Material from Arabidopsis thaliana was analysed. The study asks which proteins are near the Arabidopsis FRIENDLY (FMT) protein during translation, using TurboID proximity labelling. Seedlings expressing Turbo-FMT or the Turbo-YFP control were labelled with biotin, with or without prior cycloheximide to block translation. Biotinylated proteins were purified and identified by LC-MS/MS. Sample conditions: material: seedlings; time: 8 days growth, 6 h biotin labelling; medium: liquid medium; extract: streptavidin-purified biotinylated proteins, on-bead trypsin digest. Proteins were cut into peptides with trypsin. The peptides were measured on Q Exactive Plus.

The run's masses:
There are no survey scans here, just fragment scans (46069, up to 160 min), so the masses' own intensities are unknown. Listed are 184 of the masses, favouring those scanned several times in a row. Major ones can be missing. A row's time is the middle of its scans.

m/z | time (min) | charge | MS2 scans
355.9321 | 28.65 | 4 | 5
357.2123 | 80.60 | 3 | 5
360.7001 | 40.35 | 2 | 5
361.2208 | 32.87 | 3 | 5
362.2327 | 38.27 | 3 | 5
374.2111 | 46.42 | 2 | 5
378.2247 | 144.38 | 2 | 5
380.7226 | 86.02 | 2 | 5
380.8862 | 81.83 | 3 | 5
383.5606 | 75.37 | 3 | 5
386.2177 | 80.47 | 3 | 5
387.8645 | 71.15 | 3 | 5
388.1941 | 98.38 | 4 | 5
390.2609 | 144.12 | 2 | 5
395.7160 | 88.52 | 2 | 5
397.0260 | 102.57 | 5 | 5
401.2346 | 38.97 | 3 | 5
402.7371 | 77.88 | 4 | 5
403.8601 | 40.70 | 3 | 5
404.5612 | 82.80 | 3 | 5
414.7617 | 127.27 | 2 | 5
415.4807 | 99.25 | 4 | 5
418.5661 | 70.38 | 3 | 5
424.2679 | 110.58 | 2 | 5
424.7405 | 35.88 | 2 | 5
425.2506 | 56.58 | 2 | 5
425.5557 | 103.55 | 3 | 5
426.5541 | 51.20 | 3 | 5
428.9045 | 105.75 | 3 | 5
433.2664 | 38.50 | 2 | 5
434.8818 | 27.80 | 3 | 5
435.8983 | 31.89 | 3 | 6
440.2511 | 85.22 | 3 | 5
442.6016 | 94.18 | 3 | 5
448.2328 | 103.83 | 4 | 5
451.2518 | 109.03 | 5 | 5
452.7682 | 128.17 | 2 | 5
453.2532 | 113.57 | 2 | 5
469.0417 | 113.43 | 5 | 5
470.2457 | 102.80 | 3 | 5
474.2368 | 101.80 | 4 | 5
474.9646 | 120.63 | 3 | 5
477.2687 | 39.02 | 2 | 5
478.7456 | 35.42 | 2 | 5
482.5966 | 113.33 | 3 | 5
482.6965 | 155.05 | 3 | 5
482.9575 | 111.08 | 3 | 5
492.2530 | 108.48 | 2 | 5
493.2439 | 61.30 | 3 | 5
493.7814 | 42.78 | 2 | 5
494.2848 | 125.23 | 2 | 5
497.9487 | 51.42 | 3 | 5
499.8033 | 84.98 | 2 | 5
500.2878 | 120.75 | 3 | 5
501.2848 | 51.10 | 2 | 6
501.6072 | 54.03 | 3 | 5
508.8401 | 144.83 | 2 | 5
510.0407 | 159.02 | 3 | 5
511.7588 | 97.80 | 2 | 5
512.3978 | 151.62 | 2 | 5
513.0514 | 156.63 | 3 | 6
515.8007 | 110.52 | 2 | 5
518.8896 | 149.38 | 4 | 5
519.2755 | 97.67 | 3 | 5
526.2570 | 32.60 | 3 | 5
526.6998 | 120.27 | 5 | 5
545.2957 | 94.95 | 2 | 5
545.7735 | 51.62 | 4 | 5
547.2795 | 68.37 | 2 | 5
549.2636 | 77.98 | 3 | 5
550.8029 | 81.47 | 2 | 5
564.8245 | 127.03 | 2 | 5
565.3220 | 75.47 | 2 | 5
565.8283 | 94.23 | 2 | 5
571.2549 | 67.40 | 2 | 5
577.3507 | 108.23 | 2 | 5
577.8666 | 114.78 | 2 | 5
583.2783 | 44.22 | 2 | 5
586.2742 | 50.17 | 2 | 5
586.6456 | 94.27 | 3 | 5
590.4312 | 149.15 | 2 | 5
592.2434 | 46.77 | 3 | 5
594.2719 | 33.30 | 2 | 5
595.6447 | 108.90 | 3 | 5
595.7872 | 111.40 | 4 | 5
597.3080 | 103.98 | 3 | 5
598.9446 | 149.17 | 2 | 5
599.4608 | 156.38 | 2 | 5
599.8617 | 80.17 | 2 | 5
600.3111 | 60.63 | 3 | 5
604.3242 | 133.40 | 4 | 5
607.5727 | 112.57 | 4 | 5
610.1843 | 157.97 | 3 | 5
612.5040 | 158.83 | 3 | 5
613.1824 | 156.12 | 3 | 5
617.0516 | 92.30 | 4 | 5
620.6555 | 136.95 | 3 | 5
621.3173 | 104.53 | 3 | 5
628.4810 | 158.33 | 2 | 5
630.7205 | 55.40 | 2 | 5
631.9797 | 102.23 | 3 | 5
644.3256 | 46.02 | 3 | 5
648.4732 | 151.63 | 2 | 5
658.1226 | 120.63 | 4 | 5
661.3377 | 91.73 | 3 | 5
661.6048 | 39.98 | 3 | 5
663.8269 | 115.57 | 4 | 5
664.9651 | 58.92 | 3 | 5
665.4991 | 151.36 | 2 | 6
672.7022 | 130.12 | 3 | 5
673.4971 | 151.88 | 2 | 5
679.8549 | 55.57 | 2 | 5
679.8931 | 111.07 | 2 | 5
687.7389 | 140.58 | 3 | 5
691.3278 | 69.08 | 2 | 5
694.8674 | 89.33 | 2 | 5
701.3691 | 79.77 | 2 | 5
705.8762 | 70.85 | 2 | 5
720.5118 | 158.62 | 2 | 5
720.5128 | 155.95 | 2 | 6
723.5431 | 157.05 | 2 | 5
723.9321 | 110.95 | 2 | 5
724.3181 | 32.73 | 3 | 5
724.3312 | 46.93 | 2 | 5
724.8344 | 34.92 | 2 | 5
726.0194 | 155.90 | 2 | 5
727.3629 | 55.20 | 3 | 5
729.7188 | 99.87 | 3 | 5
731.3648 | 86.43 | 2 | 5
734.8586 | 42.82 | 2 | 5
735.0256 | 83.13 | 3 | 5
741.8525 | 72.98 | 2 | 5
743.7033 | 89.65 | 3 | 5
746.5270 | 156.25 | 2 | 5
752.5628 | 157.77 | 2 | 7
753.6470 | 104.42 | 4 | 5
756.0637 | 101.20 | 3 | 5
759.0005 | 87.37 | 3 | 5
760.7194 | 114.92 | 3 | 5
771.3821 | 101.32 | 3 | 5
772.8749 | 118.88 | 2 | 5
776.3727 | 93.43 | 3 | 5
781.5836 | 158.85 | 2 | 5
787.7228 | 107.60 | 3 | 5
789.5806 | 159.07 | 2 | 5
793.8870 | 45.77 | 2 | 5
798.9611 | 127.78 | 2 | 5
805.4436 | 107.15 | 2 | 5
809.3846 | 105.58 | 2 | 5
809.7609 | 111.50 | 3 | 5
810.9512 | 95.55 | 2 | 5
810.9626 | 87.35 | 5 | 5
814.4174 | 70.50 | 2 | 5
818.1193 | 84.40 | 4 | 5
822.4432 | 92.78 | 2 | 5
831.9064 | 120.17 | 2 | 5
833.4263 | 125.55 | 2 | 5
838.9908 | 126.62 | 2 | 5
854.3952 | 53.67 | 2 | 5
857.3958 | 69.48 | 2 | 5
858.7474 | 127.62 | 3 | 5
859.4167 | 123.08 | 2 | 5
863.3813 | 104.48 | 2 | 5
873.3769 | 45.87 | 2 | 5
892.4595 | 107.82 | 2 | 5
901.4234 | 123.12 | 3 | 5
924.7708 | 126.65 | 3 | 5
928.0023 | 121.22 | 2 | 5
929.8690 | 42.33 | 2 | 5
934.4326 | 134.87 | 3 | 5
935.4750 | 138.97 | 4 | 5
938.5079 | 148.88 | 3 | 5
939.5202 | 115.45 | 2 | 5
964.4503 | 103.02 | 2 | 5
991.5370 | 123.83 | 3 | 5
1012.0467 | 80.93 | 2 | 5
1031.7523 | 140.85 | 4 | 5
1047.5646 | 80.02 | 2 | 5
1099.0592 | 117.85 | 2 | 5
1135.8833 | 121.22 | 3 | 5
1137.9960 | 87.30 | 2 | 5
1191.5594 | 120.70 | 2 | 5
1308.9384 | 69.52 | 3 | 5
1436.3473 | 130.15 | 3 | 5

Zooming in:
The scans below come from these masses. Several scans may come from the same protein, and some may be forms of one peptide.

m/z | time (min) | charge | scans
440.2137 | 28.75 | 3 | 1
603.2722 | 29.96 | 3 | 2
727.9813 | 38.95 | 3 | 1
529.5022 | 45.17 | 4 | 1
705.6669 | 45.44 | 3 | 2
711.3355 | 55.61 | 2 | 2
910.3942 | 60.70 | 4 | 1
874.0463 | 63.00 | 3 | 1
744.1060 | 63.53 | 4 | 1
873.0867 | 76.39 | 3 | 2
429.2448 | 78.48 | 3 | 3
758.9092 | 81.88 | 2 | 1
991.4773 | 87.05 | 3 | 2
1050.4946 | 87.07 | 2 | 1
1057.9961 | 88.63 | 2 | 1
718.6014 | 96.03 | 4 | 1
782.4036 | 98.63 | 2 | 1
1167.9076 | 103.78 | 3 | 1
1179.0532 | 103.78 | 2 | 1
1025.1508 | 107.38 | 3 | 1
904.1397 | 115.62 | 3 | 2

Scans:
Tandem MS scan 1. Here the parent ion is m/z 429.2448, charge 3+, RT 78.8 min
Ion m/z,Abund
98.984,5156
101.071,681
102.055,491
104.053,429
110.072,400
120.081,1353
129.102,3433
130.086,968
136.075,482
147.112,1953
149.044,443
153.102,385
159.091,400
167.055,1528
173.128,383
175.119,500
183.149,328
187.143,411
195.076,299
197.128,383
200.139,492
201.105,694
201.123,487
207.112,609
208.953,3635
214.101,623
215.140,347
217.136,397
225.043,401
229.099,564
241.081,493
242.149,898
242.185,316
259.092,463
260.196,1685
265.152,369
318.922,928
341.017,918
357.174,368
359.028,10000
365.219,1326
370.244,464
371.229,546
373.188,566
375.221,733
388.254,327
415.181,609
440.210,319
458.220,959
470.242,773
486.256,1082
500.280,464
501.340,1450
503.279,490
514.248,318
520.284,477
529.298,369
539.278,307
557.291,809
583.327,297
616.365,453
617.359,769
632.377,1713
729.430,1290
Sequence: AKEEVPMLQIK 99%
From: Similarity to heat shock protein (Q9FND5)
Assignments:
147.112 → y1
260.196 → y2
388.254 → y3
501.340 → y4
632.377 → y5
729.430 → y6
365.219 → y6++
200.139 → b2
458.220 → b4
557.291 → b5
129.102 → y1-H2O
130.086 → y1-NH3
242.185 → y2-H2O
370.244 → y3-H2O
371.229 → y3-NH3
440.210 → b4-H2O
539.278 → b5-H2O
529.298 → a5
373.188 → internal MLQ
470.242 → internal PMLQ
486.256 → internal KEEV
583.327 → internal PMLQI
101.071 → immonium Q
102.055 → immonium E
104.053 → immonium M

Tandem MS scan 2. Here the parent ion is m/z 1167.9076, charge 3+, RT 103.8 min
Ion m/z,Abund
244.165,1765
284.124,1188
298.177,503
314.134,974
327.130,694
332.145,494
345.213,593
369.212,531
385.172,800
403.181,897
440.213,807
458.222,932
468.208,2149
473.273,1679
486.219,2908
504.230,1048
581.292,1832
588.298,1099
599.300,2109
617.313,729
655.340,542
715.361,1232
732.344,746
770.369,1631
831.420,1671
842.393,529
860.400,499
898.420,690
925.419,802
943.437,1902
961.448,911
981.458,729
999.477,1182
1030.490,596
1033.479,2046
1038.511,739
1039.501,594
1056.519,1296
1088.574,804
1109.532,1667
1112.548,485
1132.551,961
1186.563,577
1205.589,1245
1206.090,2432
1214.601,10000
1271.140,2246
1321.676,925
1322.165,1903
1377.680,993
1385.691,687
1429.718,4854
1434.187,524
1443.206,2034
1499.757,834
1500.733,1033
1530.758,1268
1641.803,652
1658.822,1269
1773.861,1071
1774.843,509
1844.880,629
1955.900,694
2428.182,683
Sequence: ATETTIDQTLPIGTSQADQTPSLVSDKDDQTPK 99%
From: Similarity to heat shock protein (Q9FND5)
Assignments:
244.165 → y2
345.213 → y3
473.273 → y4
588.298 → y5
831.420 → y7
1033.479 → y9
1132.551 → y10
1429.718 → y13
715.361 → y13++
1530.758 → y14
1658.822 → y15
1773.861 → y16
1844.880 → y17
1030.490 → y19++
1109.532 → y21++
2428.182 → y23
1214.601 → y23++
1271.140 → y24++
1321.676 → y25++
1385.691 → y26++
1443.206 → y27++
1499.757 → y28++
403.181 → b4
504.230 → b5
617.313 → b6
732.344 → b7
860.400 → b8
961.448 → b9
1641.803 → y15-NH3
1955.900 → y18-NH3
1205.589 → y23-H2O++
1206.090 → y23-NH3++
1434.187 → y27-H2O++
284.124 → b3-H2O
385.172 → b4-H2O
486.219 → b5-H2O
599.300 → b6-H2O
842.393 → b8-H2O
943.437 → b9-H2O
1056.519 → b10-H2O
298.177 → internal PSL
314.134 → internal TET-H2O
332.145 → internal TET
369.212 → internal PIGT
458.222 → internal TIDQ

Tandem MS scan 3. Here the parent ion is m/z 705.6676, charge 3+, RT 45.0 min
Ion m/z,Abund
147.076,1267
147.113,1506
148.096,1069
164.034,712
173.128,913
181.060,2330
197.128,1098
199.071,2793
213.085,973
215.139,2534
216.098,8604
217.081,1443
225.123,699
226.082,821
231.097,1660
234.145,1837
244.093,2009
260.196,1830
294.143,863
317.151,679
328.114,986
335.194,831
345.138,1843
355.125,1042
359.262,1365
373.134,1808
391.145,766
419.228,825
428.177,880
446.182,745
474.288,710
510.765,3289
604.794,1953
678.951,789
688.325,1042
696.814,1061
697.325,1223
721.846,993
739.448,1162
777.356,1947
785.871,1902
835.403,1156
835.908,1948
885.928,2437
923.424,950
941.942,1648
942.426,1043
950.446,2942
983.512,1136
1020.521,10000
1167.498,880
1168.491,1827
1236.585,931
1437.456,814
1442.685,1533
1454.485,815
Sequence: SQETVQDENTEDKHDVLK 99%
From: Similarity to heat shock protein (Q9FND5)
Assignments:
147.113 → y1
260.196 → y2
359.262 → y3
474.288 → y4
739.448 → y6
983.512 → y8
1442.685 → y12
721.846 → y12++
785.871 → y13++
835.403 → y14++
885.928 → y15++
950.446 → y16++
216.098 → b2
345.138 → b3
446.182 → b4
419.228 → y7-NH3++
777.356 → y13-NH3++
941.942 → y16-NH3++
199.071 → b2-NH3
328.114 → b3-NH3
428.177 → b4-H2O
317.151 → a3
213.085 → internal ET-H2O
231.097 → internal ET
244.093 → internal QD
355.125 → internal QDE-H2O
373.134 → internal QDE
835.908 → y14++ iso1

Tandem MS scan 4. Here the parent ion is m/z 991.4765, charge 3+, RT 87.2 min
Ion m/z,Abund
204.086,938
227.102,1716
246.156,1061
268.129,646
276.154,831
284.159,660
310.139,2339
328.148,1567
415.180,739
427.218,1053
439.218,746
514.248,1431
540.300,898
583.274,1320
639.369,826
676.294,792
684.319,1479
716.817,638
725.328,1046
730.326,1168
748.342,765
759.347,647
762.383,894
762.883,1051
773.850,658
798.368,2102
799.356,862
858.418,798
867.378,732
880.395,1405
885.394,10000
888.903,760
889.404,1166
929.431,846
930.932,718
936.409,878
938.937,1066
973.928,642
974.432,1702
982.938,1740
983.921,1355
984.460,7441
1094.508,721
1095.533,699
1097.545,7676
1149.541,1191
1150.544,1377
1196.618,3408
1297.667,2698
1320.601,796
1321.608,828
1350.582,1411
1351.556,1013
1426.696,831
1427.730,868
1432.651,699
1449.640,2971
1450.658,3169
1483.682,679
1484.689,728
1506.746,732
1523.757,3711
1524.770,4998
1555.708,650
Sequence: VPSTESEKYQGNEPETVLVSNTGSYEK 99%
From: Similarity to heat shock protein (Q9FND5)
Assignments:
276.154 → y2
439.218 → y3
583.274 → y5
684.319 → y6
798.368 → y7
885.394 → y8
984.460 → y9
1097.545 → y10
1196.618 → y11
1297.667 → y12
1426.696 → y13
1523.757 → y14
762.383 → y14++
284.159 → b3
514.248 → b5
730.326 → b7
858.418 → b8
1149.541 → b10
1320.601 → b12
1449.640 → b13
725.328 → b13++
773.850 → b14++
888.903 → b16++
867.378 → y8-H2O
1506.746 → y14-NH3
716.817 → b13-NH3++
880.395 → b16-NH3++
929.431 → b17-H2O++
227.102 → internal EP
310.139 → internal PET-H2O
328.148 → internal PET
415.180 → internal PSTE
427.218 → internal PETV
540.300 → internal PETVL
639.369 → internal PETVLV
762.883 → y14++ iso1
889.404 → b16++ iso1
1150.544 → b10 iso1
1321.608 → b12 iso1
1524.770 → y14 iso1

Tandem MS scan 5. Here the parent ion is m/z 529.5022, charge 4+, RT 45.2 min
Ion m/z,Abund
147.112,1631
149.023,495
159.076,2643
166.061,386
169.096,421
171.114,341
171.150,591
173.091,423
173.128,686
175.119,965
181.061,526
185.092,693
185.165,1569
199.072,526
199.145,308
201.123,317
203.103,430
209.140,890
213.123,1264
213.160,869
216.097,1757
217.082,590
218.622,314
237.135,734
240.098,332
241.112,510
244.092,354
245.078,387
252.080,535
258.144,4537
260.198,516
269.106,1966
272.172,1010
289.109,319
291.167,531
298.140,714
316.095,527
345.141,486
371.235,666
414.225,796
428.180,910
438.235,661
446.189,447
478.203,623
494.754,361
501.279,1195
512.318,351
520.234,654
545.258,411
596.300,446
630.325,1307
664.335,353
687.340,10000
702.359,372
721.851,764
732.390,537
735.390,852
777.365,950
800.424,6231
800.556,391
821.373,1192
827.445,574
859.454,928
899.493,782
The same neutral mass as scan 3, in a different charge state and at about the same time. Recurring here: scan 3's b2, b3, b4, y1, y2 and y12++.
Sequence: SQETVQDENTEDKHDVLK 90%
From: Similarity to heat shock protein (Q9FND5)
Assignments:
147.112 → y1
260.198 → y2
664.335 → y11++
721.851 → y12++
216.097 → b2
345.141 → b3
446.189 → b4
545.258 → b5
777.365 → y13-NH3++
199.072 → b2-NH3
428.180 → b4-H2O

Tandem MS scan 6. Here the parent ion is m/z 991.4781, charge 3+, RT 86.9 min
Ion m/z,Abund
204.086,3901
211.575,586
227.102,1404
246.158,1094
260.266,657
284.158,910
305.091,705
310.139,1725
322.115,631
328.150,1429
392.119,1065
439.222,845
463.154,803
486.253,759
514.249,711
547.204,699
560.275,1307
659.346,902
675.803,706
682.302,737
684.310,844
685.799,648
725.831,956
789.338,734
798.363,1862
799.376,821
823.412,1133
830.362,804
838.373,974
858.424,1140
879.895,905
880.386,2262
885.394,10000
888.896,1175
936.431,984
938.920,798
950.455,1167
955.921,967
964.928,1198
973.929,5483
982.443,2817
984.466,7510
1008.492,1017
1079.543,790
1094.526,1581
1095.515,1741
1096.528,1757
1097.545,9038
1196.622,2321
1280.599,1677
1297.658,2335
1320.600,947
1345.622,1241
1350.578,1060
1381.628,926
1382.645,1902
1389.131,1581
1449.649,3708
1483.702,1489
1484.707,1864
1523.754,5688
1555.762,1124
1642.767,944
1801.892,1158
Same precursor as scan 4 and at about the same time. Shared peaks include scan 4's y6, y7, y8, y9, y10, y11, y12 and y14.
Sequence: VPSTESEKYQGNEPETVLVSNTGSYEK 90%
From: Similarity to heat shock protein (Q9FND5)
Assignments:
439.222 → y3
684.310 → y6
798.363 → y7
885.394 → y8
984.466 → y9
1097.545 → y10
1196.622 → y11
1297.658 → y12
1523.754 → y14
284.158 → b3
514.249 → b5
858.424 → b8
1320.600 → b12
1449.649 → b13
838.373 → b15++
888.896 → b16++
1079.543 → y10-H2O
879.895 → b16-H2O++
880.386 → b16-NH3++
486.253 → a5
227.102 → internal EP
310.139 → internal PET-H2O
328.150 → internal PET

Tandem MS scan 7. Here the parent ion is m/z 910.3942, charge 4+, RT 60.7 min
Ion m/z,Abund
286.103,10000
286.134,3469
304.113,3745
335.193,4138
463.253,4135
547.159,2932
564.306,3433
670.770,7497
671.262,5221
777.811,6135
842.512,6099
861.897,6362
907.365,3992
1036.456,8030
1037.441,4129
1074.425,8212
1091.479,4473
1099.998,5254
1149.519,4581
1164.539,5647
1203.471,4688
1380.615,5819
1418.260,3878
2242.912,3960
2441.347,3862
Sequence: SSEAEDDKPDEHVDSSTSPMLSEKNDNETQTSK picked at isotope +1 90%
From: Similarity to heat shock protein (Q9FND5)
Assignments:
335.193 → y3
463.253 → y4
564.306 → y5
1036.456 → y9
1164.539 → y10
1380.615 → y12
1099.998 → y20++
1149.519 → y21++
304.113 → b3
1074.425 → b10
1203.471 → b11
670.770 → b12++
777.811 → b14++
1091.479 → y20-NH3++
286.103 → b3-H2O

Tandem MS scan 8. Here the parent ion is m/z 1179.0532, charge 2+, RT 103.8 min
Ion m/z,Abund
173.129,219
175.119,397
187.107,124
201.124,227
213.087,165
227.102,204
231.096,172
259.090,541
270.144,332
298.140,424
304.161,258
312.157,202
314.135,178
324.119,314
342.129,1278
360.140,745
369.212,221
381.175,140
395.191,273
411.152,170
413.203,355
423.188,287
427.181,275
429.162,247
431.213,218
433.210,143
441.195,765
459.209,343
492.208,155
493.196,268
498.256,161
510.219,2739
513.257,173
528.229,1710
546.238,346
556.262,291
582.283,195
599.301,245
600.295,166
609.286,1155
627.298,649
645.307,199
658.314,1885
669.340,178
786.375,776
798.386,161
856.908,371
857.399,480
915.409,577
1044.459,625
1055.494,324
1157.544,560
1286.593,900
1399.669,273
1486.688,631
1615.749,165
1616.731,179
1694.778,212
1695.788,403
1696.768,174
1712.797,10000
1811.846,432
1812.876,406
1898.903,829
Sequence: EETVSVPESIELEEQPQEER 99%
From: Similarity to heat shock protein (Q9FND5)
Assignments:
175.119 → y1
304.161 → y2
433.210 → y3
658.314 → y5
786.375 → y6
915.409 → y7
1044.459 → y8
1157.544 → y9
1286.593 → y10
1399.669 → y11
1486.688 → y12
1615.749 → y13
1712.797 → y14
856.908 → y14++
1811.846 → y15
1898.903 → y16
259.090 → b2
360.140 → b3
459.209 → b4
546.238 → b5
645.307 → b6
1694.778 → y14-H2O
1695.788 → y14-NH3
342.129 → b3-H2O
441.195 → b4-H2O
528.229 → b5-H2O
627.298 → b6-H2O
231.096 → a2
431.213 → a4
173.129 → internal TV-CO
187.107 → internal VS
201.124 → internal TV
227.102 → internal PE
314.135 → internal PES
413.203 → internal SVPE
556.262 → internal PESIE

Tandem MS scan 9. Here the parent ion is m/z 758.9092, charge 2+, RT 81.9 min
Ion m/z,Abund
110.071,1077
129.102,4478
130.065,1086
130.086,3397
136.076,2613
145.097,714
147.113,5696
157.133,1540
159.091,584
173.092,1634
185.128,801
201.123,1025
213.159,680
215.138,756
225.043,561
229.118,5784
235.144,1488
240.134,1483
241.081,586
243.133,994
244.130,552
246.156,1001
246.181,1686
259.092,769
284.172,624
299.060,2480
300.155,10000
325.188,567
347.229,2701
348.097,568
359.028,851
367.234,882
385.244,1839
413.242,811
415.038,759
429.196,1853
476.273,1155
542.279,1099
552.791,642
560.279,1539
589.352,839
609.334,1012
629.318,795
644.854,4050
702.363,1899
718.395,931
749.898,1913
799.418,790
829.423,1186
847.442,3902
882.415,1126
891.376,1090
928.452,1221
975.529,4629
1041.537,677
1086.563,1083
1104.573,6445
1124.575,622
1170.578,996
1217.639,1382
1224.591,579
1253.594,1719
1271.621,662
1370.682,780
Sequence: LDAIEKEELETVK 99%
From: Similarity to heat shock protein (Q9FND5)
Assignments:
147.113 → y1
246.181 → y2
347.229 → y3
476.273 → y4
589.352 → y5
718.395 → y6
847.442 → y7
975.529 → y8
1104.573 → y9
552.791 → y9++
1217.639 → y10
609.334 → y10++
644.854 → y11++
702.363 → y12++
229.118 → b2
300.155 → b3
413.242 → b4
542.279 → b5
799.418 → b7
928.452 → b8
1041.537 → b9
1170.578 → b10
1271.621 → b11
1370.682 → b12
129.102 → y1-H2O
130.086 → y1-NH3
829.423 → y7-H2O
1086.563 → y9-H2O
201.123 → a2
385.244 → a4
749.898 → parent-H2O++
157.133 → internal AI-CO
185.128 → internal AI
215.138 → internal IE-CO
241.081 → internal EE-H2O
243.133 → internal IE
259.092 → internal EE
429.196 → internal DAIE

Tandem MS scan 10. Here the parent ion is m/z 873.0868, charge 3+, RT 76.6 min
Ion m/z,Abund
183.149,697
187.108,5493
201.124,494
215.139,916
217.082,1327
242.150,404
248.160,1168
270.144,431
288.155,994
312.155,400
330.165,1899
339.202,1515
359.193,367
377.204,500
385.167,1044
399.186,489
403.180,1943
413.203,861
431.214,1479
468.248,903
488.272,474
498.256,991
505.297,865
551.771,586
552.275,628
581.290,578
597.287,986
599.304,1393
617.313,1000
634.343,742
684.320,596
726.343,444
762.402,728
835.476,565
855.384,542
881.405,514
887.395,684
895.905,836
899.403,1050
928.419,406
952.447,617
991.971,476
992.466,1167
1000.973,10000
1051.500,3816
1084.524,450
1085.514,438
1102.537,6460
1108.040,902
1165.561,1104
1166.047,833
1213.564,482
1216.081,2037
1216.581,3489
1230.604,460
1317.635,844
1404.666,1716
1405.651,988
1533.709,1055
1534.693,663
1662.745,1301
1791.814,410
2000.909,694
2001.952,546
Sequence: SVTDLTPLQEESSQPNEQEKETK 99%
From: Similarity to heat shock protein (Q9FND5)
Assignments:
248.160 → y2
377.204 → y3
505.297 → y4
634.343 → y5
762.402 → y6
1102.537 → y9
551.771 → y9++
1230.604 → y10
1317.635 → y11
1404.666 → y12
1533.709 → y13
1662.745 → y14
895.905 → y15++
952.447 → y16++
1000.973 → y17++
1051.500 → y18++
1108.040 → y19++
1165.561 → y20++
1216.081 → y21++
187.108 → b2
288.155 → b3
403.180 → b4
617.313 → b6
359.193 → y3-H2O
488.272 → y4-NH3
1084.524 → y9-H2O
1085.514 → y9-NH3
1213.564 → y10-NH3
887.395 → y15-NH3++
991.971 → y17-H2O++
992.466 → y17-NH3++
270.144 → b3-H2O
385.167 → b4-H2O
498.256 → b5-H2O
599.304 → b6-H2O
201.124 → internal VT
215.139 → internal LT
217.082 → internal TD
242.150 → internal LQ
312.155 → internal TDL-H2O
330.165 → internal TDL
339.202 → internal PLQ
431.214 → internal TDLT
468.248 → internal PLQE
597.287 → internal PLQEE
684.320 → internal PLQEES
726.343 → internal PNEQEK
552.275 → y9++ iso1
1216.581 → y21++ iso1

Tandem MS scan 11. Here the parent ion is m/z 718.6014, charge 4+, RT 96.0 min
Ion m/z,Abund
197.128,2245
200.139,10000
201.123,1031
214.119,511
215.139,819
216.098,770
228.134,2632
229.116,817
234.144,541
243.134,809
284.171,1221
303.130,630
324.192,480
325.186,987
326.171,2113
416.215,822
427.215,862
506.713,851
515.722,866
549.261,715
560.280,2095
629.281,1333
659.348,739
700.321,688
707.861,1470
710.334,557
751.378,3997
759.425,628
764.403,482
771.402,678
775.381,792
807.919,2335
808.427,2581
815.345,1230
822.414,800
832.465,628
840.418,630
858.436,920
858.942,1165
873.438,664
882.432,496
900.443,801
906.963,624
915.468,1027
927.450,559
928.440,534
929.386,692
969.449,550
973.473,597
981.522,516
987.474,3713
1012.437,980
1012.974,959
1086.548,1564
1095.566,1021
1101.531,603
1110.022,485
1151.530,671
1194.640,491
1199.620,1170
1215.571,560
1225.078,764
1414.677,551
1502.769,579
Sequence: NLPVETSDADNTLSSQLVSETKEEHK 99%
From: Similarity to heat shock protein (Q9FND5)
Assignments:
284.171 → y2
771.402 → y6
900.443 → y7
987.474 → y8
1086.548 → y9
1199.620 → y10
707.861 → y12++
751.378 → y13++
807.919 → y14++
858.436 → y15++
915.468 → y16++
228.134 → b2
325.186 → b3
927.450 → b9
882.432 → y7-H2O
906.963 → y16-NH3++
1151.530 → y21-NH3++
1215.571 → y22-H2O++
200.139 → a2
197.128 → internal PV
201.123 → internal LS
215.139 → internal TL
216.098 → internal NT
229.116 → internal VE
303.130 → internal SSQ
326.171 → internal PVE
416.215 → internal NTLS
629.281 → internal PVETSD
808.427 → y14++ iso1
858.942 → y15++ iso1

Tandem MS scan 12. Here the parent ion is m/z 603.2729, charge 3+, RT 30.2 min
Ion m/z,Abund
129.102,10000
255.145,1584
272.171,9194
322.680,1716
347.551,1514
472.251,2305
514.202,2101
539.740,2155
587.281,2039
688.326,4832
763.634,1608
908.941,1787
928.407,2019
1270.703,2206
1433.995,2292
Sequence: KEEEEAEM[Oxidation]KTDAEPR 90%
From: Similarity to heat shock protein (Q9FND5)
Assignments:
272.171 → y2
472.251 → y4
587.281 → y5
688.326 → y6
255.145 → y2-NH3

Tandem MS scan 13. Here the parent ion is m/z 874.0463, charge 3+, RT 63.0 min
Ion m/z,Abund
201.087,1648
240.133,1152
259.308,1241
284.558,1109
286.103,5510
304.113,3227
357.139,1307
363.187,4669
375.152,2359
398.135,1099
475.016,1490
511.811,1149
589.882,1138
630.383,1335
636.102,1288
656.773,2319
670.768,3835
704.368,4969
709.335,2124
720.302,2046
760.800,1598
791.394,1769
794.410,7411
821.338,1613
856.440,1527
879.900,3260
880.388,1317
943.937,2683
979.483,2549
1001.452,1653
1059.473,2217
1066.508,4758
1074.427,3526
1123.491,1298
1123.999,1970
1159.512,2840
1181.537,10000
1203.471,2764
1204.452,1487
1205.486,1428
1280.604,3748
Sequence: SSEAEDDKPDEHVDSSTSPMLSEK 99%
From: Similarity to heat shock protein (Q9FND5)
Assignments:
363.187 → y3
704.368 → y6
791.394 → y7
979.483 → y9
1066.508 → y10
1181.537 → y11
1280.604 → y12
709.335 → y13++
879.900 → y16++
943.937 → y17++
1001.452 → y18++
1123.491 → y20++
304.113 → b3
375.152 → b4
1074.427 → b10
1203.471 → b11
670.768 → b12++
720.302 → b13++
821.338 → b15++
286.103 → b3-H2O
357.139 → b4-H2O
201.087 → internal EA
1123.999 → y20++ iso1

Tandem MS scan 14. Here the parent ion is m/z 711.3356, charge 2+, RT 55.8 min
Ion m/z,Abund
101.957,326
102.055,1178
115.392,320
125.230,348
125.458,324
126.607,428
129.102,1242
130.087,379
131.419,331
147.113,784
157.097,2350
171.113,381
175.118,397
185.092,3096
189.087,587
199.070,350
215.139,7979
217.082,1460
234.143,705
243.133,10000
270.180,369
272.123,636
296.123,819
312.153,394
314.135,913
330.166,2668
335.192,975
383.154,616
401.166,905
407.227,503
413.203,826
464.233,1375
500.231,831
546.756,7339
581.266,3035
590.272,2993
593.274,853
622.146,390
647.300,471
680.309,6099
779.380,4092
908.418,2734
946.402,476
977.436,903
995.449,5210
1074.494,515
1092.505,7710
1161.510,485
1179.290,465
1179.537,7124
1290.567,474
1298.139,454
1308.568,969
Sequence: LESPSEVSEETSK 99%
From: Similarity to heat shock protein (Q9FND5)
Assignments:
147.113 → y1
234.143 → y2
335.192 → y3
464.233 → y4
593.274 → y5
680.309 → y6
779.380 → y7
908.418 → y8
995.449 → y9
1092.505 → y10
546.756 → y10++
1179.537 → y11
590.272 → y11++
1308.568 → y12
243.133 → b2
330.166 → b3
129.102 → y1-H2O
130.087 → y1-NH3
977.436 → y9-H2O
1074.494 → y10-H2O
581.266 → y11-H2O++
1290.567 → y12-H2O
312.153 → b3-H2O
215.139 → a2
157.097 → internal SP-CO
185.092 → internal SP
189.087 → internal TS
199.070 → internal ES-H2O
217.082 → internal ES
272.123 → internal SPS
296.123 → internal ESP-H2O
314.135 → internal ESP
401.166 → internal ESPS
413.203 → internal PSEV
500.231 → internal PSEVS
102.055 → immonium E

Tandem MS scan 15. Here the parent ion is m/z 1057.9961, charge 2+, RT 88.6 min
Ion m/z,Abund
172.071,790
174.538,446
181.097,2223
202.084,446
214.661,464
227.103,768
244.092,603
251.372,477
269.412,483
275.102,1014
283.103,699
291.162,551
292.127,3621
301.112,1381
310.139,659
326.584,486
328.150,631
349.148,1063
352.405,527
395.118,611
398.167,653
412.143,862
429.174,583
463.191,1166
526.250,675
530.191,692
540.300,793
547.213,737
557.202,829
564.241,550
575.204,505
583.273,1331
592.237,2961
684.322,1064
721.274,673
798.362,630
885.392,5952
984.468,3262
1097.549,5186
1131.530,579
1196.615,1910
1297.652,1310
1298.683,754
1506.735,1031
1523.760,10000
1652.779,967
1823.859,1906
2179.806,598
Against scan 4, this peptide measures about 857.43 Da lighter. The peaks in common include that scan's y6, y7, y8, y9, y10, y11, y12 and y14.
Sequence: YQGNEPETVLVSNTGSYEK 99%
From: Similarity to heat shock protein (Q9FND5)
Assignments:
526.250 → y4
583.273 → y5
684.322 → y6
798.362 → y7
885.392 → y8
984.468 → y9
1097.549 → y10
1196.615 → y11
1297.652 → y12
1523.760 → y14
1652.779 → y15
1823.859 → y17
292.127 → b2
349.148 → b3
463.191 → b4
592.237 → b5
1131.530 → b10
1506.735 → y14-NH3
275.102 → b2-NH3
575.204 → b5-NH3
564.241 → a5
172.071 → internal GN
202.084 → internal SN
227.103 → internal EP
244.092 → internal NE
283.103 → internal GNE-H2O
301.112 → internal GNE
310.139 → internal PET-H2O
328.150 → internal PET
398.167 → internal GNEP
429.174 → internal QGNE
540.300 → internal PETVL

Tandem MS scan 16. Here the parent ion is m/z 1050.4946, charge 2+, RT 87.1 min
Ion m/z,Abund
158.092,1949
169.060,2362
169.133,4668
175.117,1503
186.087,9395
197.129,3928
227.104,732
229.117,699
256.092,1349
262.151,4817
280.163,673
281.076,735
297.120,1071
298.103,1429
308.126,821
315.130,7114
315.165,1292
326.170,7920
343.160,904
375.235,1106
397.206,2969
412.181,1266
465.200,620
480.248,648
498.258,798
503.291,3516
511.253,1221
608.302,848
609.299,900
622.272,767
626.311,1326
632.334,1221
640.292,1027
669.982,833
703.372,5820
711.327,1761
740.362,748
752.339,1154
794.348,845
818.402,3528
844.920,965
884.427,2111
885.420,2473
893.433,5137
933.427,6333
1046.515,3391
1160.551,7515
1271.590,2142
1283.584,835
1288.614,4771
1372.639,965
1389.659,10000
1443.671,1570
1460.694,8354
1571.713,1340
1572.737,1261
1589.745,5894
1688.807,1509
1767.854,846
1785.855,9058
Sequence: NAEPVEATQNLDDAEQISR 99%
From: Similarity to heat shock protein (Q9FND5)
Assignments:
175.117 → y1
262.151 → y2
375.235 → y3
503.291 → y4
632.334 → y5
703.372 → y6
818.402 → y7
933.427 → y8
1046.515 → y9
1160.551 → y10
1288.614 → y11
1389.659 → y12
1460.694 → y13
1589.745 → y14
1688.807 → y15
1785.855 → y16
893.433 → y16++
186.087 → b2
315.130 → b3
412.181 → b4
511.253 → b5
640.292 → b6
711.327 → b7
1271.590 → y11-NH3
1372.639 → y12-NH3
1443.671 → y13-NH3
1571.713 → y14-H2O
1767.854 → y16-H2O
884.427 → y16-H2O++
169.060 → b2-NH3
297.120 → b3-H2O
298.103 → b3-NH3
158.092 → a2
169.133 → internal PV-CO
197.129 → internal PV
227.104 → internal EP
229.117 → internal VE
326.170 → internal EPV
343.160 → internal NLD
397.206 → internal AEPV
498.258 → internal PVEAT
626.311 → internal PVEATQ

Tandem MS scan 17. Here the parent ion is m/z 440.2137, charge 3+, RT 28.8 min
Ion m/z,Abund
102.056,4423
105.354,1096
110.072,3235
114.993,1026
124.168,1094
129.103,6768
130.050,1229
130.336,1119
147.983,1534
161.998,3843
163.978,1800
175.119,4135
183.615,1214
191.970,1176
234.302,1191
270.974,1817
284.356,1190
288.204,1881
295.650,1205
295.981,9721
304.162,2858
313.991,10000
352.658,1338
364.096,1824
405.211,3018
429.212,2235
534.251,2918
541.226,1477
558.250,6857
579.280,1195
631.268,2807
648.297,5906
Sequence: KGNEEINETER 99%
From: Similarity to heat shock protein (Q9FND5)
Assignments:
175.119 → y1
304.162 → y2
405.211 → y3
534.251 → y4
648.297 → y5
429.212 → b4
558.250 → b5
631.268 → y5-NH3
541.226 → b5-NH3
102.056 → immonium E

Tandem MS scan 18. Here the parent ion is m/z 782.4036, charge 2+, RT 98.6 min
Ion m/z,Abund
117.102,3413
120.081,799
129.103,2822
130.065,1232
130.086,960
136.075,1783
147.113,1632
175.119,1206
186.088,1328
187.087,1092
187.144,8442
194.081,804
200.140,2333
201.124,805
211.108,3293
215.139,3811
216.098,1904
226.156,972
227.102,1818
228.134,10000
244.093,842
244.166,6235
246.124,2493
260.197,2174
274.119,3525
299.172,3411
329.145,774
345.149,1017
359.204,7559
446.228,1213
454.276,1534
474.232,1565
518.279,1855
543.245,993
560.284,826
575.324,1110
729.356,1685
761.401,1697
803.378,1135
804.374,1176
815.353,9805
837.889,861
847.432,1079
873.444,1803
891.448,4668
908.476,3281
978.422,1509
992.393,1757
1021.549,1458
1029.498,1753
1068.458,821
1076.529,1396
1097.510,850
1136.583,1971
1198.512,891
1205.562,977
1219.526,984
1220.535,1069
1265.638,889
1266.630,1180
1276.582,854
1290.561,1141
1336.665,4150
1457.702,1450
Sequence: VQAEDIFSTETVPK 90%
From: Similarity to heat shock protein (Q9FND5)
Assignments:
147.113 → y1
244.166 → y2
761.401 → y7
908.476 → y8
1021.549 → y9
1136.583 → y10
1265.638 → y11
1336.665 → y12
228.134 → b2
299.172 → b3
543.245 → b5
129.103 → y1-H2O
130.086 → y1-NH3
226.156 → y2-H2O
891.448 → y8-NH3
446.228 → y8-NH3++
560.284 → y10-NH3++
211.108 → b2-NH3
200.140 → a2
329.145 → internal QAE
120.081 → immonium F

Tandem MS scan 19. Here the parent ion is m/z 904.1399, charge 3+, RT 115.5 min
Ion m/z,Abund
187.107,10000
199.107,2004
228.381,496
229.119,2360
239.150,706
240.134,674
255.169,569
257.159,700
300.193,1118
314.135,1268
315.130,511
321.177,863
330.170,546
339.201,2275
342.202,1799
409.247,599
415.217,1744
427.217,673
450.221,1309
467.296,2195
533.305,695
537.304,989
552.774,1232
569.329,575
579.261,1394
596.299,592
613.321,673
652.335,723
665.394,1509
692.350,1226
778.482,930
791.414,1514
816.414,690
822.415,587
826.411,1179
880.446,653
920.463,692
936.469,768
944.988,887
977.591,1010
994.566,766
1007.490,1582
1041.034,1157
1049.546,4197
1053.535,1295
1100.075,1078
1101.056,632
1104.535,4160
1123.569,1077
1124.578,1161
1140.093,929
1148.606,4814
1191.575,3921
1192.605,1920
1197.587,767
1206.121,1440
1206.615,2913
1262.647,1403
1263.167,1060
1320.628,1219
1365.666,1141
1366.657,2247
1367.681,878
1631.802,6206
Sequence: SVIDPTPLQKPTLESPSEVLEESSK 99%
From: Similarity to heat shock protein (Q9FND5)
Assignments:
321.177 → y3
450.221 → y4
579.261 → y5
692.350 → y6
791.414 → y7
920.463 → y8
1007.490 → y9
1104.535 → y10
552.774 → y10++
1191.575 → y11
596.299 → y11++
1320.628 → y12
1631.802 → y15
816.414 → y15++
880.446 → y16++
1049.546 → y19++
1100.075 → y20++
1148.606 → y21++
1206.121 → y22++
1262.647 → y23++
187.107 → b2
300.193 → b3
415.217 → b4
613.321 → b6
1041.034 → y19-NH3++
1140.093 → y21-NH3++
1197.587 → y22-NH3++
199.107 → internal PT
229.119 → internal ID
257.159 → internal QK
314.135 → internal DPT
339.201 → internal PLQ
342.202 → internal EVL
409.247 → internal PTPL
427.217 → internal IDPT
467.296 → internal PLQK
537.304 → internal PTPLQ
665.394 → internal PTPLQK
1206.615 → y22++ iso1

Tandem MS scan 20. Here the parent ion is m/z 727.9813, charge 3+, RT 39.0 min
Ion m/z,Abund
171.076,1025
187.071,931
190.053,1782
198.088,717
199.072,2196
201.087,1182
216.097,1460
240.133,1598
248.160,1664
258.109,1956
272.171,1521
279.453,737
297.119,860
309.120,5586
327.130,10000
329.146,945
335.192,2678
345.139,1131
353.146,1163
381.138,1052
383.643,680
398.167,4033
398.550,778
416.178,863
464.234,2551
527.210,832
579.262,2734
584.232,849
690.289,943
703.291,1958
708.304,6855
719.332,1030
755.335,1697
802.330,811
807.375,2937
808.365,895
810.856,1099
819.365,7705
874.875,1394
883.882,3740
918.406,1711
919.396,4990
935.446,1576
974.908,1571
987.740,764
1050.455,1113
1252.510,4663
Sequence: ESQAEGAEKSDDQVEDESTK 99%
From: Similarity to heat shock protein (Q9FND5)
Assignments:
248.160 → y2
335.192 → y3
464.234 → y4
579.262 → y5
708.304 → y6
807.375 → y7
935.446 → y8
1050.455 → y9
1252.510 → y11
755.335 → y13++
819.365 → y15++
883.882 → y16++
919.396 → y17++
345.139 → b3
416.178 → b4
802.330 → b8
690.289 → y6-H2O
918.406 → y8-NH3
810.856 → y15-NH3++
874.875 → y16-H2O++
974.908 → y18-NH3++
199.072 → b2-H2O
327.130 → b3-H2O
398.167 → b4-H2O
527.210 → b5-H2O
584.232 → b6-H2O
187.071 → internal EG
198.088 → internal SQ-H2O
201.087 → internal AE
216.097 → internal SQ
258.109 → internal AEG
329.146 → internal QAE

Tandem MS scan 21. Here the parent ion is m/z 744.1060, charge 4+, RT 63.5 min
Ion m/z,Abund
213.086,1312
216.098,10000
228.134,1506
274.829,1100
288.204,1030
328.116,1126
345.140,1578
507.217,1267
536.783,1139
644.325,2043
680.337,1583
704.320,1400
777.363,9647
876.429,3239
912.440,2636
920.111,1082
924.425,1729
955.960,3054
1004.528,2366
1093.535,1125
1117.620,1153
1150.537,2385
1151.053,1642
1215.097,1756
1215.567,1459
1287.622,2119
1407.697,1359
Sequence: SQETVQDENTEDKHDVLKVPSTESEK picked at isotope +1 90%
From: Similarity to heat shock protein (Q9FND5)
Assignments:
777.363 → y7
876.429 → y8
1004.528 → y9
1117.620 → y10
1150.537 → y20++
216.098 → b2
345.140 → b3
328.116 → b3-NH3
228.134 → internal VQ

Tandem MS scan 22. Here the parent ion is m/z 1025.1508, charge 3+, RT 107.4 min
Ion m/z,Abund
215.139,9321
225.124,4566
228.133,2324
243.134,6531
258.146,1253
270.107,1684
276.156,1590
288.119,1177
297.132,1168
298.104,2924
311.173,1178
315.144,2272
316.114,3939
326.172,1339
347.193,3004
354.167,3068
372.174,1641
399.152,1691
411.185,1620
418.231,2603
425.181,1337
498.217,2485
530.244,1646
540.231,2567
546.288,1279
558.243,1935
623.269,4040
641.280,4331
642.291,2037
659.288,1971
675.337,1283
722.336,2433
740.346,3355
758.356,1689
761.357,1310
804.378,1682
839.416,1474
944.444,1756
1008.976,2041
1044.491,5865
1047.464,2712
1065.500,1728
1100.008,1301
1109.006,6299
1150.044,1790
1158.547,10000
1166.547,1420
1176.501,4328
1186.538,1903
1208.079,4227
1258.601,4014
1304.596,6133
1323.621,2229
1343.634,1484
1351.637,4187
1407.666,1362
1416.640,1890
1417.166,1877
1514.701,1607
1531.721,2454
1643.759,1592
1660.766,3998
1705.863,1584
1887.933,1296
Sequence: ELEGETVVEAENIENIKENEEEQAAEK 99%
From: Similarity to heat shock protein (Q9FND5)
Assignments:
276.156 → y2
347.193 → y3
418.231 → y4
546.288 → y5
675.337 → y6
804.378 → y7
1047.464 → y9
1176.501 → y10
1304.596 → y11
1531.721 → y13
1660.766 → y14
944.444 → y16++
1008.976 → y17++
1044.491 → y18++
1109.006 → y19++
1158.547 → y20++
1208.079 → y21++
1258.601 → y22++
1351.637 → y24++
243.134 → b2
372.174 → b3
558.243 → b5
659.288 → b6
758.356 → b7
1186.538 → b11
258.146 → y2-H2O
1514.701 → y13-NH3
1100.008 → y19-H2O++
1150.044 → y20-NH3++
225.124 → b2-H2O
354.167 → b3-H2O
411.185 → b4-H2O
540.231 → b5-H2O
641.280 → b6-H2O
740.346 → b7-H2O
839.416 → b8-H2O
215.139 → a2
530.244 → a5
228.133 → internal NI
270.107 → internal GET-H2O
288.119 → internal GET
298.104 → internal EGE-H2O
316.114 → internal EGE

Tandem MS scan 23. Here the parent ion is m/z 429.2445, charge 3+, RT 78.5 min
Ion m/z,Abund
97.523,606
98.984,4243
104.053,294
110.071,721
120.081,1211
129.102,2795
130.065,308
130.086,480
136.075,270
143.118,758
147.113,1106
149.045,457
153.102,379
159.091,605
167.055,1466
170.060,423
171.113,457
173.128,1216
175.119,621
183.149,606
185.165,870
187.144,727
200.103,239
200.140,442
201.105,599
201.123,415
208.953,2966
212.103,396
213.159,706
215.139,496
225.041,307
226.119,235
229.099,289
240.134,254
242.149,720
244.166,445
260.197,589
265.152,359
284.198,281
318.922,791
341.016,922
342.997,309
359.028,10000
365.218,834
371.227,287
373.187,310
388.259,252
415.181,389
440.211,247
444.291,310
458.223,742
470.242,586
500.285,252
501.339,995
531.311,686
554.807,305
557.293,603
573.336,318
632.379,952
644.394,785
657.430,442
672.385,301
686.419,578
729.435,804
The same precursor as scan 1 and at about the same time. Recurring here: that scan's b5, y1, y2, y3, y4, y5, y6 and y6++.
Sequence: AKEEVPMLQIK 99%
From: Similarity to heat shock protein (Q9FND5)
Assignments:
147.113 → y1
260.197 → y2
388.259 → y3
501.339 → y4
632.379 → y5
729.435 → y6
365.218 → y6++
200.140 → b2
458.223 → b4
557.293 → b5
129.102 → y1-H2O
130.086 → y1-NH3
371.227 → y3-NH3
440.211 → b4-H2O
104.053 → immonium M

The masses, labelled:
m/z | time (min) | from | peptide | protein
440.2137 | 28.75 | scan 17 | KGNEEINETER | Similarity to heat shock protein (Q9FND5)
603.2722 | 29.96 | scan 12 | KEEEEAEM[Oxidation]KTDAEPR | Similarity to heat shock protein (Q9FND5)
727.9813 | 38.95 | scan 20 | ESQAEGAEKSDDQVEDESTK | Similarity to heat shock protein (Q9FND5)
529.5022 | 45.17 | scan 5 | SQETVQDENTEDKHDVLK | Similarity to heat shock protein (Q9FND5)
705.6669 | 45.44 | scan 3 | SQETVQDENTEDKHDVLK | Similarity to heat shock protein (Q9FND5)
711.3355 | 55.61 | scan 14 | LESPSEVSEETSK | Similarity to heat shock protein (Q9FND5)
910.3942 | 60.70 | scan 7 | SSEAEDDKPDEHVDSSTSPMLSEKNDNETQTSK picked at isotope +1 | Similarity to heat shock protein (Q9FND5)
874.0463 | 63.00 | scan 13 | SSEAEDDKPDEHVDSSTSPMLSEK | Similarity to heat shock protein (Q9FND5)
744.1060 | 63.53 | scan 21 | SQETVQDENTEDKHDVLKVPSTESEK picked at isotope +1 | Similarity to heat shock protein (Q9FND5)
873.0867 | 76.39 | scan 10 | SVTDLTPLQEESSQPNEQEKETK | Similarity to heat shock protein (Q9FND5)
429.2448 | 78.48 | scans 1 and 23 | AKEEVPMLQIK | Similarity to heat shock protein (Q9FND5)
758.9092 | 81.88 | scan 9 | LDAIEKEELETVK | Similarity to heat shock protein (Q9FND5)
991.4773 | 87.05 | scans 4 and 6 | VPSTESEKYQGNEPETVLVSNTGSYEK | Similarity to heat shock protein (Q9FND5)
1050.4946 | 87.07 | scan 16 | NAEPVEATQNLDDAEQISR | Similarity to heat shock protein (Q9FND5)
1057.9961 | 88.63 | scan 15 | YQGNEPETVLVSNTGSYEK | Similarity to heat shock protein (Q9FND5)
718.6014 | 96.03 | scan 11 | NLPVETSDADNTLSSQLVSETKEEHK | Similarity to heat shock protein (Q9FND5)
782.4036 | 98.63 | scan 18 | VQAEDIFSTETVPK | Similarity to heat shock protein (Q9FND5)
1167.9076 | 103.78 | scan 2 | ATETTIDQTLPIGTSQADQTPSLVSDKDDQTPK | Similarity to heat shock protein (Q9FND5)
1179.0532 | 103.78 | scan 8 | EETVSVPESIELEEQPQEER | Similarity to heat shock protein (Q9FND5)
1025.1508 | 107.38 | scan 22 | ELEGETVVEAENIENIKENEEEQAAEK | Similarity to heat shock protein (Q9FND5)
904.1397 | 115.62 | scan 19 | SVIDPTPLQKPTLESPSEVLEESSK | Similarity to heat shock protein (Q9FND5)

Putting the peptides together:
- Scans 1, 2, 3, 4, 5, 6, 7, 8, 9, 10, 11, 12, 13, 14, 15, 16, 17, 18, 19, 20, 21, 22 and 23: 20 peptides of Similarity to heat shock protein (Q9FND5). These scans cover residues 740-784, 866-878, 910-954, 978-1000, 1027-1053, 1091-1101, 1198-1225, 1256-1274, 1752-1784, 1878-1903, 2007-2017, 2052-2084, 2100-2113 and 2164-2183 of its 2910 residues.